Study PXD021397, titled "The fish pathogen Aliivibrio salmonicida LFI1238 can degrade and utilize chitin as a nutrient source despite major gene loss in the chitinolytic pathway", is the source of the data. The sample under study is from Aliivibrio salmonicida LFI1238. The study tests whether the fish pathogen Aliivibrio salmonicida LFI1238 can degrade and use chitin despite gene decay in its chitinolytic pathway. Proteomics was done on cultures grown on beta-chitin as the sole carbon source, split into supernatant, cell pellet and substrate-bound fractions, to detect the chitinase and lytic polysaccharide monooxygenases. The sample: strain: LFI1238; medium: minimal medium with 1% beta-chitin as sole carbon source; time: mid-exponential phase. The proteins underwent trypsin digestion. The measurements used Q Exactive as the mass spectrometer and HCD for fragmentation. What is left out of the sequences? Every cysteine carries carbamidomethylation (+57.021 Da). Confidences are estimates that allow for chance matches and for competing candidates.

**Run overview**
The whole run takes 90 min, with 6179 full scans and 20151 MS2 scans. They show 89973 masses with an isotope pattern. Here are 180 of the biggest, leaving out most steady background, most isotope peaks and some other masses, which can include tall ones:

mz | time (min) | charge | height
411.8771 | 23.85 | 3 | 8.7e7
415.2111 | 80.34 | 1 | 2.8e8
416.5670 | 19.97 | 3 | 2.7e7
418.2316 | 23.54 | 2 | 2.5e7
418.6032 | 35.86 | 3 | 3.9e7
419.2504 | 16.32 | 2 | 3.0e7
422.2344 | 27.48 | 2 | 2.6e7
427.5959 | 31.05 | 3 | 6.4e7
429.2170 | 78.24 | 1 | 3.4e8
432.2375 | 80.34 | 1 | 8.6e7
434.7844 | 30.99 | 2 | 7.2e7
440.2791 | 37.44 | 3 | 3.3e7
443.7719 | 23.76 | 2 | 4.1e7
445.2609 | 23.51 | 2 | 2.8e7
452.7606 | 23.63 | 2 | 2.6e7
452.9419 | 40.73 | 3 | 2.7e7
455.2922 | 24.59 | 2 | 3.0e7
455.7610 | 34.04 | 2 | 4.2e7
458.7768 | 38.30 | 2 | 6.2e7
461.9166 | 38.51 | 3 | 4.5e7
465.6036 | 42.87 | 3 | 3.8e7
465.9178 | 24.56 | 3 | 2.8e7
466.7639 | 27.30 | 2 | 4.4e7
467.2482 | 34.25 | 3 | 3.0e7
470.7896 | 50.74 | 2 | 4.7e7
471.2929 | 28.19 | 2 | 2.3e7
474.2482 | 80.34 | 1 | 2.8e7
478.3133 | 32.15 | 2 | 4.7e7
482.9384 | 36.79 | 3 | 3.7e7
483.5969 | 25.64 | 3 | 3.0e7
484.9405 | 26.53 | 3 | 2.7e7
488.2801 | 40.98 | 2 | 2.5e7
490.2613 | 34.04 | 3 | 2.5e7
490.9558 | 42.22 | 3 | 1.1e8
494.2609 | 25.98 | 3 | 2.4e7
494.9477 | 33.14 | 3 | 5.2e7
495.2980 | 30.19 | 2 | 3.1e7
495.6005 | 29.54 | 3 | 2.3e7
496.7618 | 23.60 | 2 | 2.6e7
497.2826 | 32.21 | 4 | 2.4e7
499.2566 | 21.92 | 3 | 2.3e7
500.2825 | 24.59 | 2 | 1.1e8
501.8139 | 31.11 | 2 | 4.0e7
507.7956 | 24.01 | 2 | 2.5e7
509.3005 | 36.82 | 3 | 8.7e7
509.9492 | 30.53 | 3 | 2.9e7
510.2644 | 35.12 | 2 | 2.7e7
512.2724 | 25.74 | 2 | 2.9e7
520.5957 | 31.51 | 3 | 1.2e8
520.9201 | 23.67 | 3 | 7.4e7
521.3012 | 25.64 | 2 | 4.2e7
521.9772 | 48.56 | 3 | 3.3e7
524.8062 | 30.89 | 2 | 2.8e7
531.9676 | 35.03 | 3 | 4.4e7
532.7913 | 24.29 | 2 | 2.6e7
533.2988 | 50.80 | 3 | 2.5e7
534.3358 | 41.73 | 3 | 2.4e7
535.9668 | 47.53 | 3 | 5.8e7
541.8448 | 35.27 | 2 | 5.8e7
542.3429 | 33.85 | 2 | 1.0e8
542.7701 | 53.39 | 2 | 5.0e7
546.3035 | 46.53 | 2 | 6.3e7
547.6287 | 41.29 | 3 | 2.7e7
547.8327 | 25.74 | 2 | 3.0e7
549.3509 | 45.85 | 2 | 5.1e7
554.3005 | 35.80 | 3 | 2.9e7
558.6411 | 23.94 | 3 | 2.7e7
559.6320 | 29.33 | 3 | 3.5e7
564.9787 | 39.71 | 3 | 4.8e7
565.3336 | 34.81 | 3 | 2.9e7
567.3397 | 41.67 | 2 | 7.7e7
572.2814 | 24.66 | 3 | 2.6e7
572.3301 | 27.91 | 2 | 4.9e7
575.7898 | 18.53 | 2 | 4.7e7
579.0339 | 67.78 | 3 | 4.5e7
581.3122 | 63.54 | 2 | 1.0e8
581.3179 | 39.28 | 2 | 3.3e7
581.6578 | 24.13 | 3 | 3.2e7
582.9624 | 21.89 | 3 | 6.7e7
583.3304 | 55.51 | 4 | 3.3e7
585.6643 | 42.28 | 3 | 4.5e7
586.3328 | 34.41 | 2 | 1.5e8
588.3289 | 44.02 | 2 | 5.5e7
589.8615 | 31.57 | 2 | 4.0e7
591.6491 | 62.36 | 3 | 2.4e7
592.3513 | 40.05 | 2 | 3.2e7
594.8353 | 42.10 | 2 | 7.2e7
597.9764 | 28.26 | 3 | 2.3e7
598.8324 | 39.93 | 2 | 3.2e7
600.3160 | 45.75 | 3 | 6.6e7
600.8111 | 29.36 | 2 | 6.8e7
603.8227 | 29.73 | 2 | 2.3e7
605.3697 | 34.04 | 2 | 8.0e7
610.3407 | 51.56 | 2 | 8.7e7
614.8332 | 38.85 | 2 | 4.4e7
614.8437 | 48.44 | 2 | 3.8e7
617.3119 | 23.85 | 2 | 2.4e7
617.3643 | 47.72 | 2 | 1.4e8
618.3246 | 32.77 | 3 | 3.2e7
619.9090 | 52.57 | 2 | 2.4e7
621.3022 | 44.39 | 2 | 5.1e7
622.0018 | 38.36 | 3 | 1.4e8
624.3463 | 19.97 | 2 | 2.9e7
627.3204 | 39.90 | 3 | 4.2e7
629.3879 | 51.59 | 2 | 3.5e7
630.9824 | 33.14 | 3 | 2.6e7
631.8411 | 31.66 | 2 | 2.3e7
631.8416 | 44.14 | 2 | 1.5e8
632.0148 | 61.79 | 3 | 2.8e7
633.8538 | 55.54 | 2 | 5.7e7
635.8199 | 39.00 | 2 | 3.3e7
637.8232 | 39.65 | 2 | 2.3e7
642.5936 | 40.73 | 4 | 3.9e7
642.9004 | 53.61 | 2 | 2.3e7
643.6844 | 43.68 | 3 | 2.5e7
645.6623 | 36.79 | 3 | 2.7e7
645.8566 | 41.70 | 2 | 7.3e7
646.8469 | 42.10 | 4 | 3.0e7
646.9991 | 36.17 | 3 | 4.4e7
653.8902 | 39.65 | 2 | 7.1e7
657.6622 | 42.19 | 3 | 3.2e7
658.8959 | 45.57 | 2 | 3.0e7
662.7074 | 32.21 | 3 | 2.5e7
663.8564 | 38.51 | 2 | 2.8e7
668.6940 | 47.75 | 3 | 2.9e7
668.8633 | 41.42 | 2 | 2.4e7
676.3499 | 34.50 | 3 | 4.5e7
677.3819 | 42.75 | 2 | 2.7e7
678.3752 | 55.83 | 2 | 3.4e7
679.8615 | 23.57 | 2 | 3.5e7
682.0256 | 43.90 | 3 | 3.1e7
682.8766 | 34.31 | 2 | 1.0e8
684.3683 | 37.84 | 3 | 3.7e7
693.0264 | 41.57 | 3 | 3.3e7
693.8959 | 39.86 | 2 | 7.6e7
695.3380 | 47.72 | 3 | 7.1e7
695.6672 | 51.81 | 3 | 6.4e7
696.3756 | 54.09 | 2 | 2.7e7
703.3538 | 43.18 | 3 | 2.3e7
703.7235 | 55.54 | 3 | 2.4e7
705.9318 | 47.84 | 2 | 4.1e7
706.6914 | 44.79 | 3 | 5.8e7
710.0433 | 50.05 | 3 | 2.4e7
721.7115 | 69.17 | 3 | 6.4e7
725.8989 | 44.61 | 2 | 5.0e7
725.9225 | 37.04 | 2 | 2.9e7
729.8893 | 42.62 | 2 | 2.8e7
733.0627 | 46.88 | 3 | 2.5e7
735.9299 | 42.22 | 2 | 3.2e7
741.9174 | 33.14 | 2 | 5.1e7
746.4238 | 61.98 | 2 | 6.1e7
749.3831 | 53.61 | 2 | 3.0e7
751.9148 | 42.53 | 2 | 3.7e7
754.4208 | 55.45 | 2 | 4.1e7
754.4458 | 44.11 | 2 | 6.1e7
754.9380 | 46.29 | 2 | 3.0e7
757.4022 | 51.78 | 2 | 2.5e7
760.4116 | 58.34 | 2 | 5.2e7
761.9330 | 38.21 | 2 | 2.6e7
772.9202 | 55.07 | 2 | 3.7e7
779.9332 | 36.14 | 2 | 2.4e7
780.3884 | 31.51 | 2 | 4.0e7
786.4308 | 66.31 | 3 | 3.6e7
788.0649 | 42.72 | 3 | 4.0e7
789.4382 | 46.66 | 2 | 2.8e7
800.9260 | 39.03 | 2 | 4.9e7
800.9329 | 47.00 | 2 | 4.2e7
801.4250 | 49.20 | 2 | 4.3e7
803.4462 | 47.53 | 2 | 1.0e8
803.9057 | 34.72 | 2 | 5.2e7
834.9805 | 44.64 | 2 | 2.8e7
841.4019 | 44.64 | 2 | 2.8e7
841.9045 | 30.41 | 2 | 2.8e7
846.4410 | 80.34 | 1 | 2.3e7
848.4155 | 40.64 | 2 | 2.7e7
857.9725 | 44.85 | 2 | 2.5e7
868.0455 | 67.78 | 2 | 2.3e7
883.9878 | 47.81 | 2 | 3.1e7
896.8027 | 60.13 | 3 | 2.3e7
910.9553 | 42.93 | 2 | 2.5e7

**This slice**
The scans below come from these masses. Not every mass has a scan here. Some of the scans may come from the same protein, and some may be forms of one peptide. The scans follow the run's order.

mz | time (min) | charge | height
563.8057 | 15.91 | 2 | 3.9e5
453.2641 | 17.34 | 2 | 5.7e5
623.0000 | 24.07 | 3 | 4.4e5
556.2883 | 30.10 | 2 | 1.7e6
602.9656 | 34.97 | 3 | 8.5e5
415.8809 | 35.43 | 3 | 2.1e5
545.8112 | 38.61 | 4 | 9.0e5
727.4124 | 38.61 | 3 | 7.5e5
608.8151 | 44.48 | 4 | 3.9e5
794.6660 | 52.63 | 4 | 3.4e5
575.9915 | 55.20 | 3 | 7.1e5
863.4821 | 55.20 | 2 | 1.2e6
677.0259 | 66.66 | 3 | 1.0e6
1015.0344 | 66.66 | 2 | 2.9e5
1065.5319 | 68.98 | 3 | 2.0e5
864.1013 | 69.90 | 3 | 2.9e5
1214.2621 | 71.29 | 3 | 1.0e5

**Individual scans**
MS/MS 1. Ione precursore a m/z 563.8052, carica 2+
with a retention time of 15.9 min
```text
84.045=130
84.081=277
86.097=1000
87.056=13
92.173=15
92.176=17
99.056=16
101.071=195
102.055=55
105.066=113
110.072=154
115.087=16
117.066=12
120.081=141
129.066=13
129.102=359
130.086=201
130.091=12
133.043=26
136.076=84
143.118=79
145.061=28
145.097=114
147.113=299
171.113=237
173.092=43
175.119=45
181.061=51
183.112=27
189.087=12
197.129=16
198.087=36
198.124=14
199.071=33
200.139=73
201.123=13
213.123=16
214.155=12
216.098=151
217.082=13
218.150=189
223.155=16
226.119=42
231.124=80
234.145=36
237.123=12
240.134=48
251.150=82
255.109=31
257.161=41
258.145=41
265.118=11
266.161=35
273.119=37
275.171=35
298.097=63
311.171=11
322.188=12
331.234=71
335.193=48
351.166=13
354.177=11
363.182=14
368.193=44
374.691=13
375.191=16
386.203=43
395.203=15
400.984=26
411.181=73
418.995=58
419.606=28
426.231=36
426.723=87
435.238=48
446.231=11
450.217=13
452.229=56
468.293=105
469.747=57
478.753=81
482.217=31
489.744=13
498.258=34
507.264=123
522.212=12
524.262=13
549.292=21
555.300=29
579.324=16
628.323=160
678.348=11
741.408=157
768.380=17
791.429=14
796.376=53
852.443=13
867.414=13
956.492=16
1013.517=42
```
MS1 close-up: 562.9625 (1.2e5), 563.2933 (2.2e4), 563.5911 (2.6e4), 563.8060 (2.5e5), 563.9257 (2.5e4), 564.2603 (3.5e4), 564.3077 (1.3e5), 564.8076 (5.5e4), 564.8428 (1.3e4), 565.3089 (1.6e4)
Marked peaks:
147.11: y1
218.15: y2
331.23: y3
468.29: y4
628.32: y5
741.41: y6
435.24: y7^2
956.49: y8
478.75: y8^2
1013.52: y9
507.26: y9^2
171.11: b2
258.15: b3
386.20: b4
796.38: b7
129.10: y1-18
130.09: y1-17
200.14: y2-18
201.12: y2-17
852.44: y7-17
426.72: y7-17^2
469.75: y8-18^2
498.26: y9-18^2
240.13: b3-18
368.19: b4-18
446.23: b8-18^2
143.12: a2
768.38: a7
117.07: internal GS-28
145.06: internal GS
198.09: internal SQ-18
216.10: internal SQ
223.16: internal HL-28
251.15: internal HL
255.11: internal GSQ-18
273.12: internal GSQ
298.10: internal CH
322.19: internal HLA
411.18: internal LCH
482.22: internal CHLA
524.26: internal LCHL
84.05: imm. Q-17
84.08: imm. K-17
86.10: imm. L/I
101.07: imm. Q
110.07: imm. H
133.04: imm. C(cam)
Proposed peptide: LGSQLCHLAK (confident, 99%)
Source protein: CTP synthase (pyrG, B6EKL9)

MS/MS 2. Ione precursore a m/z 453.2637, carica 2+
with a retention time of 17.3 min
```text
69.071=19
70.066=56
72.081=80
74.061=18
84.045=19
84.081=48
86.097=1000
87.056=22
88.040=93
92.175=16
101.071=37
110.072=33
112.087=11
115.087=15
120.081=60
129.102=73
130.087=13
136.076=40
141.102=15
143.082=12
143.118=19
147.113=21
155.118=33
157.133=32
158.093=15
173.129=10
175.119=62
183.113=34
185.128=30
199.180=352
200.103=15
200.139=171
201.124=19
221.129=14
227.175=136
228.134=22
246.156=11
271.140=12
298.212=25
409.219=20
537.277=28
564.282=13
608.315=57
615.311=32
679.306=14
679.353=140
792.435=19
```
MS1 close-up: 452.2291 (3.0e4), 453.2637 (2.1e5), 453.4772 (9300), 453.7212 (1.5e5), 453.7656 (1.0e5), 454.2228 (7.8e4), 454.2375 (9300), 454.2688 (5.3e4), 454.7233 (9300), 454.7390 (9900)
Marked peaks:
175.12: y1
246.16: y2
409.22: y3
537.28: y4
608.32: y5
679.35: y6
792.44: y7
227.18: b2
298.21: b3
158.09: y1-17
199.18: a2
115.09: internal AA-28
143.08: internal AA
157.13: internal LA-28
185.13: internal LA
200.10: internal AQ
271.14: internal AAQ
84.05: imm. Q-17
86.10: imm. L/I
101.07: imm. Q
112.09: imm. R-17
136.08: imm. Y
Proposed peptide: ILAAQYAR (confident, 99%)
Source protein: CTP synthase (pyrG, B6EKL9)

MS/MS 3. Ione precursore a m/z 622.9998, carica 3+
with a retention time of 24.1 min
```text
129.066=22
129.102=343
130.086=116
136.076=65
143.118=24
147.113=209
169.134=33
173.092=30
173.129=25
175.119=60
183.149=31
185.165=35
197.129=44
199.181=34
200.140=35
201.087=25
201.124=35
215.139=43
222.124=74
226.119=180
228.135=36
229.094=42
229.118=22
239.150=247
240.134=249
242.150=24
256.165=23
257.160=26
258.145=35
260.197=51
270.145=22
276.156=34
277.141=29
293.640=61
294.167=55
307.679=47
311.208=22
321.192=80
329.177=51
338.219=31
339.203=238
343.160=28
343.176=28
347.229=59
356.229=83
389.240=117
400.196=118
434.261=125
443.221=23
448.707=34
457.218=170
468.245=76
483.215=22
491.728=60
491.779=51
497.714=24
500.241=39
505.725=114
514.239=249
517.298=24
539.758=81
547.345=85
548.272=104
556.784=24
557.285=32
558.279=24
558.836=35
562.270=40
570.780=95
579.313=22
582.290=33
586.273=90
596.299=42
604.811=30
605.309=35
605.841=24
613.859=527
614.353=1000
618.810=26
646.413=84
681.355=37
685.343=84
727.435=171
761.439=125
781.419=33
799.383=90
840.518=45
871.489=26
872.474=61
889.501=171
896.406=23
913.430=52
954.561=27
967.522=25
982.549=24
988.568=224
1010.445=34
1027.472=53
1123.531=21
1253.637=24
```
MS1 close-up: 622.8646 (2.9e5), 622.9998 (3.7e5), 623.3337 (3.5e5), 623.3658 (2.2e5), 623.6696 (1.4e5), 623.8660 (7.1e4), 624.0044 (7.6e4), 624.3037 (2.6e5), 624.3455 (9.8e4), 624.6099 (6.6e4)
Marked peaks:
147.11: y1
276.16: y2
389.24: y3
517.30: y4
614.35: y5
307.68: y5^2
727.44: y6
840.52: y7
954.56: y8
294.17: b2
229.12: b3^2
586.27: b4
293.64: b4^2
685.34: b5
343.18: b5^2
799.38: b6
400.20: b6^2
913.43: b7
457.22: b7^2
1027.47: b8
514.24: b8^2
570.78: b9^2
1253.64: b10
129.10: y1-18
130.09: y1-17
258.15: y2-18
277.14: b2-17
896.41: b7-17
448.71: b7-17^2
1010.45: b8-17
505.73: b8-17^2
1123.53: b9-17
562.27: b9-17^2
618.81: b10-17^2
558.28: a4
200.14: internal NL-28
226.12: internal PQ
228.14: internal NL
229.09: internal NN
242.15: internal QL
339.20: internal LPQ
343.16: internal EVN
468.25: internal PQLE
136.08: imm. Y
Proposed peptide: HRYEVNNNLLPQLEK (confident, 99%)
Source protein: CTP synthase (pyrG, B6EKL9)

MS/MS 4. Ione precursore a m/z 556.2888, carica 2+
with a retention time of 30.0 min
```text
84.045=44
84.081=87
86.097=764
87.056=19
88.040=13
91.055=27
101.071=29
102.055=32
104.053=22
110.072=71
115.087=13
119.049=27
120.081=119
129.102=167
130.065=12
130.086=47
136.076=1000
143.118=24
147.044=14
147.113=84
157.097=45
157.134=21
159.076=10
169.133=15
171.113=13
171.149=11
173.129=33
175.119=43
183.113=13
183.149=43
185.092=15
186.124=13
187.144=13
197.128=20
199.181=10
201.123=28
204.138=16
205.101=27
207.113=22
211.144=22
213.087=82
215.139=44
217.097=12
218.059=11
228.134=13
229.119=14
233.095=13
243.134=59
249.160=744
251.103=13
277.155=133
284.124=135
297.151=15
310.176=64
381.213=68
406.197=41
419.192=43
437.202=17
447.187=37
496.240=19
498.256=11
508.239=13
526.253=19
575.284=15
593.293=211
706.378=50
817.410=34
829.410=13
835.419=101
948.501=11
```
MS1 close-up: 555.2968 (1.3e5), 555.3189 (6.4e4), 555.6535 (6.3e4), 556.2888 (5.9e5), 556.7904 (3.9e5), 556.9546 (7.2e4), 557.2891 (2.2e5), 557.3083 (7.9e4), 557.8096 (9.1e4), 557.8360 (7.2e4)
Marked peaks:
147.11: y1
310.18: y2
381.21: y3
496.24: y4
593.29: y5
297.15: y5^2
706.38: y6
835.42: y7
948.50: y8
277.16: b2
406.20: b3
129.10: y1-18
130.09: y1-17
575.28: y5-18
817.41: y7-18
249.16: a2
183.15: internal LP-28
185.09: internal PD-28
211.14: internal LP
213.09: internal PD
215.14: internal IE-28
243.13: internal IE
284.12: internal PDA
447.19: internal PDAY
84.05: imm. E-18
84.08: imm. K-17
86.10: imm. L/I
88.04: imm. D
102.06: imm. E
136.08: imm. Y
Proposed peptide: YIELPDAYK (confident, 99%)
Source protein: CTP synthase (pyrG, B6EKL9)

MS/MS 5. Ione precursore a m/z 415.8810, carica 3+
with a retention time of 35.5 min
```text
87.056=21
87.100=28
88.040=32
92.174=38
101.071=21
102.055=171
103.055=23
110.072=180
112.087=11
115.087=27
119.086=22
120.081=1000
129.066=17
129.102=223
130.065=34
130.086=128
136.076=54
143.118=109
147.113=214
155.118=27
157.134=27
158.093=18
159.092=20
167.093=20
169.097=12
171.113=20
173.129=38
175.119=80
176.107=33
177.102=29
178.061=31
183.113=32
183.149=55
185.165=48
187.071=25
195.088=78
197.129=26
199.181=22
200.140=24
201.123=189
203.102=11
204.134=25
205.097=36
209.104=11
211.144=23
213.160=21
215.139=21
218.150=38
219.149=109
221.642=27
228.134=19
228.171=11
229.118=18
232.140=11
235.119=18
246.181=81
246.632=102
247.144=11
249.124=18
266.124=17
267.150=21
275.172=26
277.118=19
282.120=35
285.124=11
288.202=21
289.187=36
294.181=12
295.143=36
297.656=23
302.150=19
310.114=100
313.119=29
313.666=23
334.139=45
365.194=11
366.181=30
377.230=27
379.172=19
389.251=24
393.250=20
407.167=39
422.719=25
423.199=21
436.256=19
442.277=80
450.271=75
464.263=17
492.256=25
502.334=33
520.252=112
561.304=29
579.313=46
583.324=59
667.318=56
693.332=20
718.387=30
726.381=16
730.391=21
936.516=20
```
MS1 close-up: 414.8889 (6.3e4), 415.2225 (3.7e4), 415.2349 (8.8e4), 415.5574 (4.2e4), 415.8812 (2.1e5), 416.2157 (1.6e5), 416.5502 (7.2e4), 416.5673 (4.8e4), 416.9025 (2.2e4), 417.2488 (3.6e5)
Marked peaks:
147.11: y1
246.18: y2
393.25: y3
197.13: y3^2
450.27: y4
579.31: y5
726.38: y6
936.52: y8
310.11: b3
407.17: b4
520.25: b5
667.32: b6
129.10: y1-18
130.09: y1-17
228.17: y2-18
561.30: y5-18
88.04: a1
282.12: a3
379.17: a4
492.26: a5
167.09: internal GH-28
177.10: internal GF-28
183.15: internal PL-28
187.07: internal EG
195.09: internal GH
205.10: internal GF
211.14: internal PL
235.12: internal HP
249.12: internal FE-28
277.12: internal FE
334.14: internal FEG
102.06: imm. E
110.07: imm. H
120.08: imm. F
Proposed peptide: DGHPLFEGFVK (confident, 99%)
Source protein: CTP synthase (pyrG, B6EKL9)
Probable co-eluting peptide: VFFFAAK (2+), giving y2 218.15, b2 247.14, y3 289.19, y4 436.26, y5 583.32, y6 730.39

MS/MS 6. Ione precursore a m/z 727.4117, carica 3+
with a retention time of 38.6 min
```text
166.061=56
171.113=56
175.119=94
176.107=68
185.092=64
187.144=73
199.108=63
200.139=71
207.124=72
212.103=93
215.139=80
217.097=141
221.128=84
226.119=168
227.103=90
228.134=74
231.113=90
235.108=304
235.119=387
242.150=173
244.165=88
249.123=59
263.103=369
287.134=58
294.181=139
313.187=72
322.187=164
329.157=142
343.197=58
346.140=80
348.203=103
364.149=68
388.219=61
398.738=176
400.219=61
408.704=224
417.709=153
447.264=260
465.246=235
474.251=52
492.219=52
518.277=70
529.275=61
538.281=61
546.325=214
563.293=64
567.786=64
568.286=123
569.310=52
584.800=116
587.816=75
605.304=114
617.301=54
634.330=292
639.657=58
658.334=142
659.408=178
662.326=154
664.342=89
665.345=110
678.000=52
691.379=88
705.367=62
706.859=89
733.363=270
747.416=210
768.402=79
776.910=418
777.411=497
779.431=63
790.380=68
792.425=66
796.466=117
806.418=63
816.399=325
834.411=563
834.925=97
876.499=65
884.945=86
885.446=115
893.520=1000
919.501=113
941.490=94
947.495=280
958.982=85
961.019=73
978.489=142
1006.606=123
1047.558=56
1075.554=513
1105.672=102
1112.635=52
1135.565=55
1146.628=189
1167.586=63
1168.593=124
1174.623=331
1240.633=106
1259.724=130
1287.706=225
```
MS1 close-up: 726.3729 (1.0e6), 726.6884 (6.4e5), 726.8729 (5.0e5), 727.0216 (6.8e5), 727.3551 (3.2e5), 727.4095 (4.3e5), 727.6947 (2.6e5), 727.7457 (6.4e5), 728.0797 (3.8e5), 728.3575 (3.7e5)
Marked peaks:
546.33: y5
659.41: y6
796.47: y7
398.74: y7^2
893.52: y8
447.26: y8^2
1006.61: y9
1105.67: y10
329.16: b3
492.22: b4
605.30: b5
662.33: b6
733.36: b7
834.41: b8
417.71: b8^2
947.50: b9
474.25: b9^2
1075.55: b10
538.28: b10^2
1174.62: b11
587.82: b11^2
1287.71: b12
961.02: b18^2
876.50: y8-17
816.40: b8-18
408.70: b8-18^2
465.25: b9-18^2
529.28: b10-18^2
634.33: a6
705.37: a7
806.42: a8
919.50: a9
1047.56: a10
1146.63: a11
171.11: internal LG
187.14: internal TI-28
200.14: internal QV-28
207.12: internal PH-28
215.14: internal TI
228.13: internal QV
235.12: internal PH
242.15: internal IQ
287.13: internal TNA
343.20: internal TIQ
348.20: internal IPH
400.22: internal ITNA
563.29: internal PHITN
Proposed peptide: RGDYLGATIQVIPHITNAIK (confident, 99%)
Source protein: CTP synthase (pyrG, B6EKL9)
Probable co-eluting peptide: KDHFLLHYNFPPYCVGETGFVGSPK (4+), giving y2 244.17, y4 388.22, y7 691.38, y8 792.43, y10 978.49, b9 1168.59

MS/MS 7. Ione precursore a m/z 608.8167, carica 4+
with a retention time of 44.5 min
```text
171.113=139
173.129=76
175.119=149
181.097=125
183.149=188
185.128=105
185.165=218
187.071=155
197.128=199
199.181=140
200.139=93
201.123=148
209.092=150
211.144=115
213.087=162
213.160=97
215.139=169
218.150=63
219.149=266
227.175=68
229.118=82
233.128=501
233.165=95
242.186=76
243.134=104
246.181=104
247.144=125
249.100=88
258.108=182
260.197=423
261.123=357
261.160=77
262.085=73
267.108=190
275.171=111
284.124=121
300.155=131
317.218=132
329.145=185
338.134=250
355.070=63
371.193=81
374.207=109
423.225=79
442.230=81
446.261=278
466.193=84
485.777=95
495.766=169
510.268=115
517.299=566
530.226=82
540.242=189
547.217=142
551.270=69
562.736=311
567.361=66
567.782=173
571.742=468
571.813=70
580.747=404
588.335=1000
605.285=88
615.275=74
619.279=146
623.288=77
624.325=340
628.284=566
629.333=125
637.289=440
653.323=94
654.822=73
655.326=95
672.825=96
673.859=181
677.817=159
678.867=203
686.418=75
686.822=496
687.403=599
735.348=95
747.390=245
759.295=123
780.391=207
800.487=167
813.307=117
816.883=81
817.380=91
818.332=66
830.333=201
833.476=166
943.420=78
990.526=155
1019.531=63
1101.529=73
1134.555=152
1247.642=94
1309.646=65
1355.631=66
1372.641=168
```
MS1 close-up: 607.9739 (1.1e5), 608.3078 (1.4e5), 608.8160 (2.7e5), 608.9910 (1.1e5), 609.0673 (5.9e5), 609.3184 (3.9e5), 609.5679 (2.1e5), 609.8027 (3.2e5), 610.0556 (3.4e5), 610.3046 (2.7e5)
Marked peaks:
260.20: y2
446.26: y4
517.30: y5
588.34: y6
687.40: y7
800.49: y8
267.11: b2
530.23: b8^2
580.75: b9^2
637.29: b10^2
1372.64: b11
686.82: b11^2
735.35: b12^2
816.88: b13^2
242.19: y2-18
249.10: b2-18
571.74: b9-18^2
628.28: b10-18^2
677.82: b11-18^2
1134.56: b20-18^2
258.11: internal AGE
300.16: internal GEL
329.15: internal AAGE
371.19: internal AGEL
374.21: internal PYL
817.38: b13^2 iso1
Proposed peptide: EHTM[Oxidation]FM[Oxidation]HLTLVPYLVAAGELK (confident, 99%)
Source protein: CTP synthase (pyrG, B6EKL9)

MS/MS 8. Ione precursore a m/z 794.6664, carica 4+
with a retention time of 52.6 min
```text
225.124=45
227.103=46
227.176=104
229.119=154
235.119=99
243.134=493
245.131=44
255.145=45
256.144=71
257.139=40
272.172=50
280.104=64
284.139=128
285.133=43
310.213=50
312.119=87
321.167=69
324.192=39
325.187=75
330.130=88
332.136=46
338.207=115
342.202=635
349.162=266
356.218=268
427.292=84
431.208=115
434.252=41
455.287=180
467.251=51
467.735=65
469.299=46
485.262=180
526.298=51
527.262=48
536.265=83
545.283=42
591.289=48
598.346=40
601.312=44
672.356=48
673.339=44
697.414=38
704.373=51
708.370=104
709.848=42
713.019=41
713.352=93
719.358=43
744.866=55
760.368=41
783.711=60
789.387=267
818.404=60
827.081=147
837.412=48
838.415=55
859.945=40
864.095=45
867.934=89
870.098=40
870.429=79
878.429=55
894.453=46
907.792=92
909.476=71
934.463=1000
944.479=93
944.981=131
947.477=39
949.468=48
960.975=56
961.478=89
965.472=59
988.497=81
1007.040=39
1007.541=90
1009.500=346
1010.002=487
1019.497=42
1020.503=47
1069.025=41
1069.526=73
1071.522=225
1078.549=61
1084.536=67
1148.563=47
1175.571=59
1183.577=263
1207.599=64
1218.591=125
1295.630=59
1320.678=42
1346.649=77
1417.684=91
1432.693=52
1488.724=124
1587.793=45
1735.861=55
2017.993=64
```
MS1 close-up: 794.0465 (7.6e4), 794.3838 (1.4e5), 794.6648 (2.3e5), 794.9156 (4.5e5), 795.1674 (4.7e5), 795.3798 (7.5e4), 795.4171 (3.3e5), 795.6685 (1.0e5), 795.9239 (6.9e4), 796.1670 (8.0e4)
Marked peaks:
272.17: y2
708.37: y6
837.41: y7
934.46: y8
467.74: y8^2
1071.52: y9
536.27: y9^2
1218.59: y10
1346.65: y11
1417.68: y12
1488.72: y13
744.87: y13^2
1587.79: y14
867.93: y15^2
960.98: y16^2
2017.99: y17
1009.50: y17^2
673.34: y17^3
1183.58: y20^2
789.39: y20^3
827.08: y21^3
870.10: y22^3
907.79: y23^3
988.50: y25^3
342.20: b3
455.29: b4
697.41: b6
255.15: y2-17
527.26: y9-18^2
1069.03: y18-18^2
1069.53: y18-17^2
1295.63: y22-18^2
324.19: b3-18
427.29: a4
225.12: internal EI-18
227.10: internal PE
227.18: internal II
229.12: internal VE
235.12: internal HP
243.13: internal EI
256.14: internal PW-28
257.14: internal FH-28
284.14: internal PW
285.13: internal FH
325.19: internal IPN
338.21: internal EII-18
349.16: internal PNH
356.22: internal EII
431.21: internal PWF
469.30: internal IIEI
485.26: internal EIIE
601.31: internal PWFVA
672.36: internal PWFVAA
870.43: y22^3 iso1
961.48: y16^2 iso1
1010.00: y17^2 iso1
Proposed peptide: LVEIIEIPNHPWFVAAQFHPEFTSTPR (confident, 99%)
Source protein: CTP synthase (pyrG, B6EKL9)

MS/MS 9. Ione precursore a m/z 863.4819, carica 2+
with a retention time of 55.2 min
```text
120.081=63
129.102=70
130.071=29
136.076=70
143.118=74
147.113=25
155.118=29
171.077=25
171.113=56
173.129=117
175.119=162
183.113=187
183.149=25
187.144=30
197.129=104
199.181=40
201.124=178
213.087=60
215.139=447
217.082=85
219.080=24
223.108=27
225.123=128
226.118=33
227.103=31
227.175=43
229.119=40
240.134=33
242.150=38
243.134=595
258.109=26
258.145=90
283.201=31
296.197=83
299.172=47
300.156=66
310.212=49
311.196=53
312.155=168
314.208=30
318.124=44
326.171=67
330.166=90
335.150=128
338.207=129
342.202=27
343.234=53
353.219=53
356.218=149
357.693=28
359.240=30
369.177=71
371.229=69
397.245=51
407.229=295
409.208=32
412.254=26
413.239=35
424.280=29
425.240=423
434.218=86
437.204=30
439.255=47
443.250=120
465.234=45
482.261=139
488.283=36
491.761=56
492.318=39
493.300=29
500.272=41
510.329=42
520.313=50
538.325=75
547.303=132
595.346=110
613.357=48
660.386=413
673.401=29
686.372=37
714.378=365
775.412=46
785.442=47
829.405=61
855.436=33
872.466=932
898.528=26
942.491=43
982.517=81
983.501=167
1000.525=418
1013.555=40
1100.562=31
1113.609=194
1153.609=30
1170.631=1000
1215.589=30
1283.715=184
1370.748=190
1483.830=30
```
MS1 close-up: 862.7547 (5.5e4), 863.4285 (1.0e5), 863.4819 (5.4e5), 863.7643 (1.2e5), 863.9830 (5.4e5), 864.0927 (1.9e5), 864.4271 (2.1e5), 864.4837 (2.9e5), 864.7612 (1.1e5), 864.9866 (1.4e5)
Marked peaks:
175.12: y1
335.15: y2
434.22: y3
547.30: y4
660.39: y5
775.41: y6
872.47: y7
1000.53: y8
1113.61: y9
1170.63: y10
1283.72: y11
1370.75: y12
1483.83: y13
243.13: b2
356.22: b3
443.25: b4
613.36: b6
318.12: y2-17
855.44: y7-17
982.52: y8-18
983.50: y8-17
491.76: y8-18^2
1153.61: y10-17
225.12: b2-18
338.21: b3-18
425.24: b4-18
538.33: b5-18
595.35: b6-18
215.14: a2
143.12: internal IG-28
171.11: internal IG
173.13: internal LS-28
183.11: internal LS-18
199.18: internal LL-28
201.12: internal LS
213.09: internal PD
226.12: internal QP
227.18: internal LL
229.12: internal DI
240.13: internal SIG-18
242.15: internal IQ
258.15: internal SIG
296.20: internal LLS-18
299.17: internal GIQ
314.21: internal LLS
326.17: internal PDI
342.20: internal DIL
371.23: internal LSIG
412.25: internal IGIQ
439.26: internal PDIL
Proposed peptide: ELLSIGIQPDILVCR (confident, 99%)
Source protein: CTP synthase (pyrG, B6EKL9)
Probable co-eluting peptide: TDLDKLVIDMETNGTLDPEEAIR (3+), giving b2 217.08, b3 330.17, y3 359.24, y4 488.28, b6 686.37, y6 714.38, b7 785.44, y7 829.41, b8 898.53, y8 942.49, b9 1013.56, y10 1100.56

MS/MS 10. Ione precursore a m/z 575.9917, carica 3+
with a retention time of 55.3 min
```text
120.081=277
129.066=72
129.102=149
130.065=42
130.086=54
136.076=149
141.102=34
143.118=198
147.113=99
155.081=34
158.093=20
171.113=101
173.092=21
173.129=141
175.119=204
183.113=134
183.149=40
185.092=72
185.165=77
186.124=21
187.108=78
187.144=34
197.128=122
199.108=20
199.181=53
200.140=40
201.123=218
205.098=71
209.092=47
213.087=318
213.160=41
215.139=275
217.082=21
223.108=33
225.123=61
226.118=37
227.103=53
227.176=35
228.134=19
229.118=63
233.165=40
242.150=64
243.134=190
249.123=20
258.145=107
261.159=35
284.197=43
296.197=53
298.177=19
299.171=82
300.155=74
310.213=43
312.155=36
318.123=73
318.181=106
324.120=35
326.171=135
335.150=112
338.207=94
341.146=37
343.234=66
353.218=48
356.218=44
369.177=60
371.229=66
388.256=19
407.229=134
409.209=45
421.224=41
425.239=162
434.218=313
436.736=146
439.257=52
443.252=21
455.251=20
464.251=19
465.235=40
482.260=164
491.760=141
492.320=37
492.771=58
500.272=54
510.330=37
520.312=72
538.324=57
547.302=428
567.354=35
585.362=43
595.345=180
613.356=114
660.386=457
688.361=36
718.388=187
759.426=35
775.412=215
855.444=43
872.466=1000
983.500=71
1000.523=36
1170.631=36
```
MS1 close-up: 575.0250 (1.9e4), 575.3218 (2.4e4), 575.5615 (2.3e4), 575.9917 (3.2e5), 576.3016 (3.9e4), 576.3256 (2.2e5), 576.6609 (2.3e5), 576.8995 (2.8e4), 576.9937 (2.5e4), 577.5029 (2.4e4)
The same neutral mass as scan 9, at another charge and at about the same time. Shared peaks include scan 9's y2, y3, y4, y5, y6, y7, y8 and y10.
Marked peaks:
175.12: y1
335.15: y2
434.22: y3
547.30: y4
660.39: y5
775.41: y6
872.47: y7
436.74: y7^2
1000.52: y8
1170.63: y10
243.13: b2
356.22: b3
443.25: b4
613.36: b6
158.09: y1-17
318.12: y2-17
855.44: y7-17
983.50: y8-17
491.76: y8-18^2
225.12: b2-18
338.21: b3-18
425.24: b4-18
538.32: b5-18
595.35: b6-18
215.14: a2
585.36: a6
143.12: internal IG-28
171.11: internal IG
173.13: internal LS-28
183.11: internal LS-18
185.09: internal PD-28
185.17: internal LV-28
199.18: internal LL-28
201.12: internal LS
213.09: internal PD
213.16: internal LV
226.12: internal QP
227.18: internal LL
229.12: internal DI
242.15: internal IQ
258.15: internal SIG
284.20: internal IGI
299.17: internal GIQ
326.17: internal PDI
341.15: internal QPD
371.23: internal LSIG
439.26: internal PDIL
Proposed peptide: ELLSIGIQPDILVCR (confident, 99%)
Source protein: CTP synthase (pyrG, B6EKL9)

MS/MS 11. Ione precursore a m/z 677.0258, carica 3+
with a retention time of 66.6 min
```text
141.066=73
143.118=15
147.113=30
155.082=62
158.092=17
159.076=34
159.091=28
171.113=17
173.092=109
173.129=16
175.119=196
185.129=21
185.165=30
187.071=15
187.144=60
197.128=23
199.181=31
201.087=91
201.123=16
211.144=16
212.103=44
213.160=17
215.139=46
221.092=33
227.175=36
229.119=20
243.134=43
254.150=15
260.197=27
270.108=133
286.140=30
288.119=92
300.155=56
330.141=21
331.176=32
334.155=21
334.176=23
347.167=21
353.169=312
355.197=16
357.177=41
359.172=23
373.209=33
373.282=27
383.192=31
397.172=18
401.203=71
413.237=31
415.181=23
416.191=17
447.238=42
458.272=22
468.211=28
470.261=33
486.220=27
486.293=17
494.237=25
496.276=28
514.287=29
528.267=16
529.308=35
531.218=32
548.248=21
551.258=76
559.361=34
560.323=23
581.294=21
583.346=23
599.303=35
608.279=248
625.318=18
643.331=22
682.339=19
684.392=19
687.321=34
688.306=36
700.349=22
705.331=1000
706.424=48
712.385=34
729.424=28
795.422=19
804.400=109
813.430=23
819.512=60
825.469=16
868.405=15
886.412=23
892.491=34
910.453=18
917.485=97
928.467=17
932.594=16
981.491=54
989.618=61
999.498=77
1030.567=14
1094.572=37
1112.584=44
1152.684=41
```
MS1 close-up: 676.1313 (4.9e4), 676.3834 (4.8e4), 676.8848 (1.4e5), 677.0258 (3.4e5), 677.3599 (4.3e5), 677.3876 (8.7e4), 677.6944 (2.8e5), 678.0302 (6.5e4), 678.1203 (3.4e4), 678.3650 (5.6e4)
Marked peaks:
175.12: y1
347.17: y3
494.24: y4
551.26: y5
608.28: y6
705.33: y7
353.17: y7^2
804.40: y8
917.49: y9
1030.57: y10
159.08: b2
288.12: b3
401.20: b4
514.29: b5
643.33: b6
700.35: b7
813.43: b8
928.47: b9
999.50: b10
1112.58: b11
158.09: y1-17
330.14: y3-17
687.32: y7-18
688.31: y7-17
141.07: b2-18
270.11: b3-18
383.19: b4-18
496.28: b5-18
625.32: b6-18
682.34: b7-18
795.42: b8-18
910.45: b9-18
981.49: b10-18
1094.57: b11-18
373.21: a4
486.29: a5
143.12: internal GL-28
155.08: internal PG
171.11: internal GL
185.13: internal AI
185.17: internal LV-28
187.07: internal EG
197.13: internal VP
199.18: internal IL-28
201.12: internal LD-28
212.10: internal PGG
213.16: internal LV
215.14: internal EI-28
227.18: internal IL
229.12: internal LD
243.13: internal EI
254.15: internal VPG
286.14: internal GLD
300.16: internal LEG
357.18: internal GLDA
359.17: internal PGGF
413.24: internal ILEG
415.18: internal EGLD
416.19: internal PGGFG
531.22: internal PGGFGD
Proposed peptide: GTEILEGLDAILVPGGFGDR (confident, 99%)
Source protein: CTP synthase (pyrG, B6EKL9)
Probable co-eluting peptide: AEYGLLFWLLK (2+), giving y1 147.11, b2 201.09, y2 260.20, y3 373.28, y4 559.36, y5 706.42, y6 819.51, y7 932.59, y8 989.62, y9 1152.68

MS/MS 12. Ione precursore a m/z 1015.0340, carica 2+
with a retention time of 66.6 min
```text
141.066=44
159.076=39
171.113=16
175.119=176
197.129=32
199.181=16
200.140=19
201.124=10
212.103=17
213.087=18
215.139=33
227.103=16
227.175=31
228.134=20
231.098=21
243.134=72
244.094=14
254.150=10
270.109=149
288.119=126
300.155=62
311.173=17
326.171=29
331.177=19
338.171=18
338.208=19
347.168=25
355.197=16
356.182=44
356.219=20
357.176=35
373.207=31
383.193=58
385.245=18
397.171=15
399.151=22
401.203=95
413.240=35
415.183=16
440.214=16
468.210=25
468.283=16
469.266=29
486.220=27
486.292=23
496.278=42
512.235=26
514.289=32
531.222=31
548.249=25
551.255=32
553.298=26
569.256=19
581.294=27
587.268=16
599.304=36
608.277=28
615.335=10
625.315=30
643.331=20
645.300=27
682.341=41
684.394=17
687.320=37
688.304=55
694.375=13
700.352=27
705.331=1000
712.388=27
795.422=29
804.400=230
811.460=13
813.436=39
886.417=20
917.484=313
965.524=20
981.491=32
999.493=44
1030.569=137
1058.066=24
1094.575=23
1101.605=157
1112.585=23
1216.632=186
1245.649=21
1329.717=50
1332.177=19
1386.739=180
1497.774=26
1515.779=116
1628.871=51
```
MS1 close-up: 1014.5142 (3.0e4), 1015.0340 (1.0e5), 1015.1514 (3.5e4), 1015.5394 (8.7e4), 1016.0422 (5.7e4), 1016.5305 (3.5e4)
The same neutral mass as scan 11, in a different charge state and at about the same time. The peaks in common include that scan's y1, y3, y5, y6, y7, y8, y9 and y10.
Marked peaks:
175.12: y1
347.17: y3
551.26: y5
608.28: y6
705.33: y7
804.40: y8
917.48: y9
1030.57: y10
1101.61: y11
1216.63: y12
1329.72: y13
1386.74: y14
1515.78: y15
1628.87: y16
159.08: b2
288.12: b3
401.20: b4
514.29: b5
643.33: b6
700.35: b7
813.44: b8
999.49: b10
1112.59: b11
687.32: y7-18
688.30: y7-17
1497.77: y15-18
141.07: b2-18
270.11: b3-18
383.19: b4-18
496.28: b5-18
625.32: b6-18
682.34: b7-18
795.42: b8-18
981.49: b10-18
1094.58: b11-18
373.21: a4
486.29: a5
615.34: a6
171.11: internal GL
197.13: internal VP
199.18: internal IL-28
212.10: internal PGG
213.09: internal TE-18
215.14: internal EI-28
227.18: internal IL
231.10: internal TE
243.13: internal EI
254.15: internal VPG
300.16: internal LEG
311.17: internal VPGG
338.21: internal EIL-18
356.22: internal EIL
357.18: internal GLDA
413.24: internal ILEG
415.18: internal EGLD
531.22: internal PGGFGD
Proposed peptide: GTEILEGLDAILVPGGFGDR (confident, 99%)
Source protein: CTP synthase (pyrG, B6EKL9)

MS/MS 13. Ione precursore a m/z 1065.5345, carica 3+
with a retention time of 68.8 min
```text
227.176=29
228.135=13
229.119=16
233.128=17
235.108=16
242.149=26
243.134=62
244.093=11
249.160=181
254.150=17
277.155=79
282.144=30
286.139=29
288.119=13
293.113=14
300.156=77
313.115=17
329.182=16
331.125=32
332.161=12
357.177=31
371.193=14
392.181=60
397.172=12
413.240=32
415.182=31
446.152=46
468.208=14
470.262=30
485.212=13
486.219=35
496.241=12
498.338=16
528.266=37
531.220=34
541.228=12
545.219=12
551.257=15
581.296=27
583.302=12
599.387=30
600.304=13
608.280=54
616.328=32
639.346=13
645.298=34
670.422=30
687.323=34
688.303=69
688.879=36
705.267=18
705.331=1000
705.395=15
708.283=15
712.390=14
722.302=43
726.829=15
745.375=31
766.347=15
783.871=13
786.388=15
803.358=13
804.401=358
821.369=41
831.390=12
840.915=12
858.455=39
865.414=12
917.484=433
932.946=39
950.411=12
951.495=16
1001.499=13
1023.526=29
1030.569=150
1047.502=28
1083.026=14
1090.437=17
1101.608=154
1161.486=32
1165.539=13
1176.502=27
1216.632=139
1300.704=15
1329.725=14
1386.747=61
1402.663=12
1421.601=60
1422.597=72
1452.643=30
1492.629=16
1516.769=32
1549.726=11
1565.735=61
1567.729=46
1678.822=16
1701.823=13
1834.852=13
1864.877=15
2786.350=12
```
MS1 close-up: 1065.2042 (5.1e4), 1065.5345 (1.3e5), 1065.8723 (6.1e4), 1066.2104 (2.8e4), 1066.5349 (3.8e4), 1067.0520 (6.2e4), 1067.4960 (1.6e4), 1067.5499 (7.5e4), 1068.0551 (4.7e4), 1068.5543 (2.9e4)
Marked peaks:
551.26: y5
608.28: y6
705.33: y7
804.40: y8
917.48: y9
1030.57: y10
1101.61: y11
1216.63: y12
1329.73: y13
1386.75: y14
277.16: b2
392.18: b3
722.30: b6
821.37: b7
950.41: b8
1165.54: b10
1452.64: b13
726.83: b13^2
1565.74: b14
1678.82: b15
1864.88: b17
932.95: b17^2
687.32: y7-18
688.30: y7-17
786.39: y8-18
600.30: y12-17^2
705.27: b6-17
803.36: b7-18
249.16: a2
227.18: internal IL
229.12: internal ID
243.13: internal EI
244.09: internal QD
254.15: internal VPG
282.14: internal LEG-18
286.14: internal GLD
288.12: internal GTE
300.16: internal LEG
313.12: internal DSQ-18
331.13: internal DSQ
357.18: internal GLDA
413.24: internal ILEG
415.18: internal EGLD
446.15: internal DSQD
531.22: internal PGGFGD
Proposed peptide: YIDSQDVESKGTEILEGLDAILVPGGFGDR selected as M+1 (confident, 99%)
Source protein: CTP synthase (pyrG, B6EKL9)

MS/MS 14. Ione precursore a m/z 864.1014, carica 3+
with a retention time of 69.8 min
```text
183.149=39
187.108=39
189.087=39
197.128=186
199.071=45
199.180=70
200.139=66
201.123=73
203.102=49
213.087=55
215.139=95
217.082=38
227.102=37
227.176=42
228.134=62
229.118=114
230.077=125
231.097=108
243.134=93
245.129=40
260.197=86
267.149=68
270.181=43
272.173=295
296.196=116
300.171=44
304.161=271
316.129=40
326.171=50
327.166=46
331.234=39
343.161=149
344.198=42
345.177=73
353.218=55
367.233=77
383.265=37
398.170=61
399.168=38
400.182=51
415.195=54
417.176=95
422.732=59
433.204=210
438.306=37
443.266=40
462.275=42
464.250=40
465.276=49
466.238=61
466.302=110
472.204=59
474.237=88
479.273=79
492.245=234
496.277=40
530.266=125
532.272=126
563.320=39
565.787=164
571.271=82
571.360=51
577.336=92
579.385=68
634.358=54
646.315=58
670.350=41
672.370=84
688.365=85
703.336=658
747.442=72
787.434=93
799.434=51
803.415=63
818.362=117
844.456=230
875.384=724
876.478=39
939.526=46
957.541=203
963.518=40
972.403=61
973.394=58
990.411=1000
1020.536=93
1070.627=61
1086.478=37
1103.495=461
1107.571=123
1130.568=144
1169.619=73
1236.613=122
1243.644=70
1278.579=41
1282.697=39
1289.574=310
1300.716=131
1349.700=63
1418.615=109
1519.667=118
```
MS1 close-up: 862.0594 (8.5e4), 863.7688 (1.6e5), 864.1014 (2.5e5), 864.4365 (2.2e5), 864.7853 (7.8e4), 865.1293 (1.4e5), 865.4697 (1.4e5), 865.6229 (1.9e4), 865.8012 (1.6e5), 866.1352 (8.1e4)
Marked peaks:
304.16: y2
433.20: y3
532.27: y4
646.32: y5
703.34: y6
818.36: y7
875.38: y8
990.41: y9
1103.50: y10
1289.57: y11
1418.62: y12
1519.67: y13
217.08: b2
345.18: b3
492.25: b4
688.37: b6
787.43: b7
844.46: b8
422.73: b8^2
957.54: b9
479.27: b9^2
1070.63: b10
1300.72: b12
415.20: y3-18
972.40: y9-18
973.39: y9-17
1086.48: y10-17
199.07: b2-18
327.17: b3-18
474.24: b4-18
670.35: b6-18
939.53: b9-18
577.34: b11-18^2
1282.70: b12-18
189.09: a2
464.25: a4
197.13: internal PV
199.18: internal LI-28
201.12: internal ID-28
203.10: internal TE-28
213.09: internal TE-18
215.14: internal IT
227.18: internal LI
229.12: internal ID
230.08: internal GDG
231.10: internal TE
245.13: internal FP
270.18: internal VGL
296.20: internal PVV
300.17: internal WI
316.13: internal EW
343.16: internal NVE
344.20: internal FPV
353.22: internal PVVG
383.27: internal VGLI
399.17: internal TEW-18
400.18: internal GNVE
417.18: internal TEW
443.27: internal FPVV
466.30: internal PVVGL
472.20: internal NVEE
579.39: internal PVVGLI
Proposed peptide: DTKFPVVGLITEWIDGDGNVEER selected as M+1 (confident, 99%)
Source protein: CTP synthase (pyrG, B6EKL9)

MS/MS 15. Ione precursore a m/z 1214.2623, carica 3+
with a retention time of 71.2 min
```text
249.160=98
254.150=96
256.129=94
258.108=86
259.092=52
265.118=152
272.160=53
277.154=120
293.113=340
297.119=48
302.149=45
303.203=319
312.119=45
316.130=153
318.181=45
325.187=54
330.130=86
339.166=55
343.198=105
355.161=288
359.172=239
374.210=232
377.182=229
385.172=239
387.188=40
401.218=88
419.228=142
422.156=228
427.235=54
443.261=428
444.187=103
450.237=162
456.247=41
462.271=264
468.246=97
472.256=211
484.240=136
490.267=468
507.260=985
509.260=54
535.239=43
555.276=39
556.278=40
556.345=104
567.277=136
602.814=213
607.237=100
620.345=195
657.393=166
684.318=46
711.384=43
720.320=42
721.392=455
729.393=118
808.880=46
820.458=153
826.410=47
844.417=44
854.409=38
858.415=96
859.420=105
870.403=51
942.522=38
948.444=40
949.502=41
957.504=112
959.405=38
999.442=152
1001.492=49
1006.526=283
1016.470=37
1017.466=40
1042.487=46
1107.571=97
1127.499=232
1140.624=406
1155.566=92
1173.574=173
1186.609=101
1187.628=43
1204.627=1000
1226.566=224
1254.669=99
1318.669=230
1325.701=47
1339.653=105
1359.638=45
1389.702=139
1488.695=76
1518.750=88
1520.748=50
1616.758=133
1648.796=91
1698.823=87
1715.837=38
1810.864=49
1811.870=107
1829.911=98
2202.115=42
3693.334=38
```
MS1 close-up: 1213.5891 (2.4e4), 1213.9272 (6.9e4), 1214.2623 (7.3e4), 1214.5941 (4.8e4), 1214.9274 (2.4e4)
Marked peaks:
303.20: y3
450.24: y4
507.26: y5
620.35: y6
721.39: y7
820.46: y8
949.50: y9
1006.53: y10
1107.57: y11
1204.63: y12
602.81: y12^2
1318.67: y13
1389.70: y14
1518.75: y15
1810.86: y17
318.18: b3
419.23: b4
490.27: b5
729.39: b8
844.42: b9
957.50: b10
1173.57: b12
1488.70: b14
1616.76: b15
1715.84: b16
443.26: y5-64
556.35: y6-64
657.39: y7-64
942.52: y10-64
1140.62: y12-64
1186.61: y12-18
1254.67: y13-64
1325.70: y14-64
401.22: b4-18
472.26: b5-18
711.38: b8-18
826.41: b9-18
1155.57: b12-18
1811.87: b17-17
462.27: a5
249.16: internal IY-28
254.15: internal GIT-18
256.13: internal PTG
258.11: internal EQ
259.09: internal EE
265.12: internal YE-28
272.16: internal GIT
277.15: internal IY
293.11: internal YE
312.12: internal EEA-18
316.13: internal EW
330.13: internal EEA
343.20: internal GITA
355.16: internal PAAD
385.17: internal PTGE
387.19: internal ADLS
422.16: internal YEE
444.19: internal WEQ
468.25: internal PAADL
484.24: internal PTGEV
535.24: internal IYEE
555.28: internal PAADLS
556.28: internal PAADLS iso1
Proposed peptide: FGITAPAADLSEWEQVIYEEANPTGEVTIGM[Oxidation]VGK selected as M+2 (confident, 99%)
Source protein: CTP synthase (pyrG, B6EKL9)

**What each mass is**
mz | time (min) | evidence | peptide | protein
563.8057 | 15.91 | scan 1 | LGSQLCHLAK | pyrG
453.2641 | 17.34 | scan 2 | ILAAQYAR | pyrG
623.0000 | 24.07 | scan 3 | HRYEVNNNLLPQLEK | pyrG
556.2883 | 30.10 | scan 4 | YIELPDAYK | pyrG
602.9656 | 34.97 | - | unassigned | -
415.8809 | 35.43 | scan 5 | DGHPLFEGFVK | pyrG
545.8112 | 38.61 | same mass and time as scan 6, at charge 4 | RGDYLGATIQVIPHITNAIK | pyrG
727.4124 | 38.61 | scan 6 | RGDYLGATIQVIPHITNAIK | pyrG
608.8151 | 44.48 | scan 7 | EHTM[Oxidation]FM[Oxidation]HLTLVPYLVAAGELK | pyrG
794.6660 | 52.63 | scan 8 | LVEIIEIPNHPWFVAAQFHPEFTSTPR | pyrG
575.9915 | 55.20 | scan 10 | ELLSIGIQPDILVCR | pyrG
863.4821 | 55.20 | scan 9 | ELLSIGIQPDILVCR | pyrG
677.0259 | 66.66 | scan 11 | GTEILEGLDAILVPGGFGDR | pyrG
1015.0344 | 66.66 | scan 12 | GTEILEGLDAILVPGGFGDR | pyrG
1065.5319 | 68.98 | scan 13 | YIDSQDVESKGTEILEGLDAILVPGGFGDR selected as M+1 | pyrG
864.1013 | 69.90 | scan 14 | DTKFPVVGLITEWIDGDGNVEER selected as M+1 | pyrG
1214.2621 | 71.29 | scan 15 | FGITAPAADLSEWEQVIYEEANPTGEVTIGM[Oxidation]VGK selected as M+2 | pyrG

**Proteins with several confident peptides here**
- Scans 1, 2, 3, 4, 5, 6, 7, 8, 9, 10, 11, 12, 13, 14 and 15: 13 peptides of CTP synthase (pyrG, B6EKL9). These scans cover residues 105-124, 167-187, 197-211, 264-306, 327-356, 362-369, 407-429, 441-450, 469-483 and 497-534 of its 546 residues.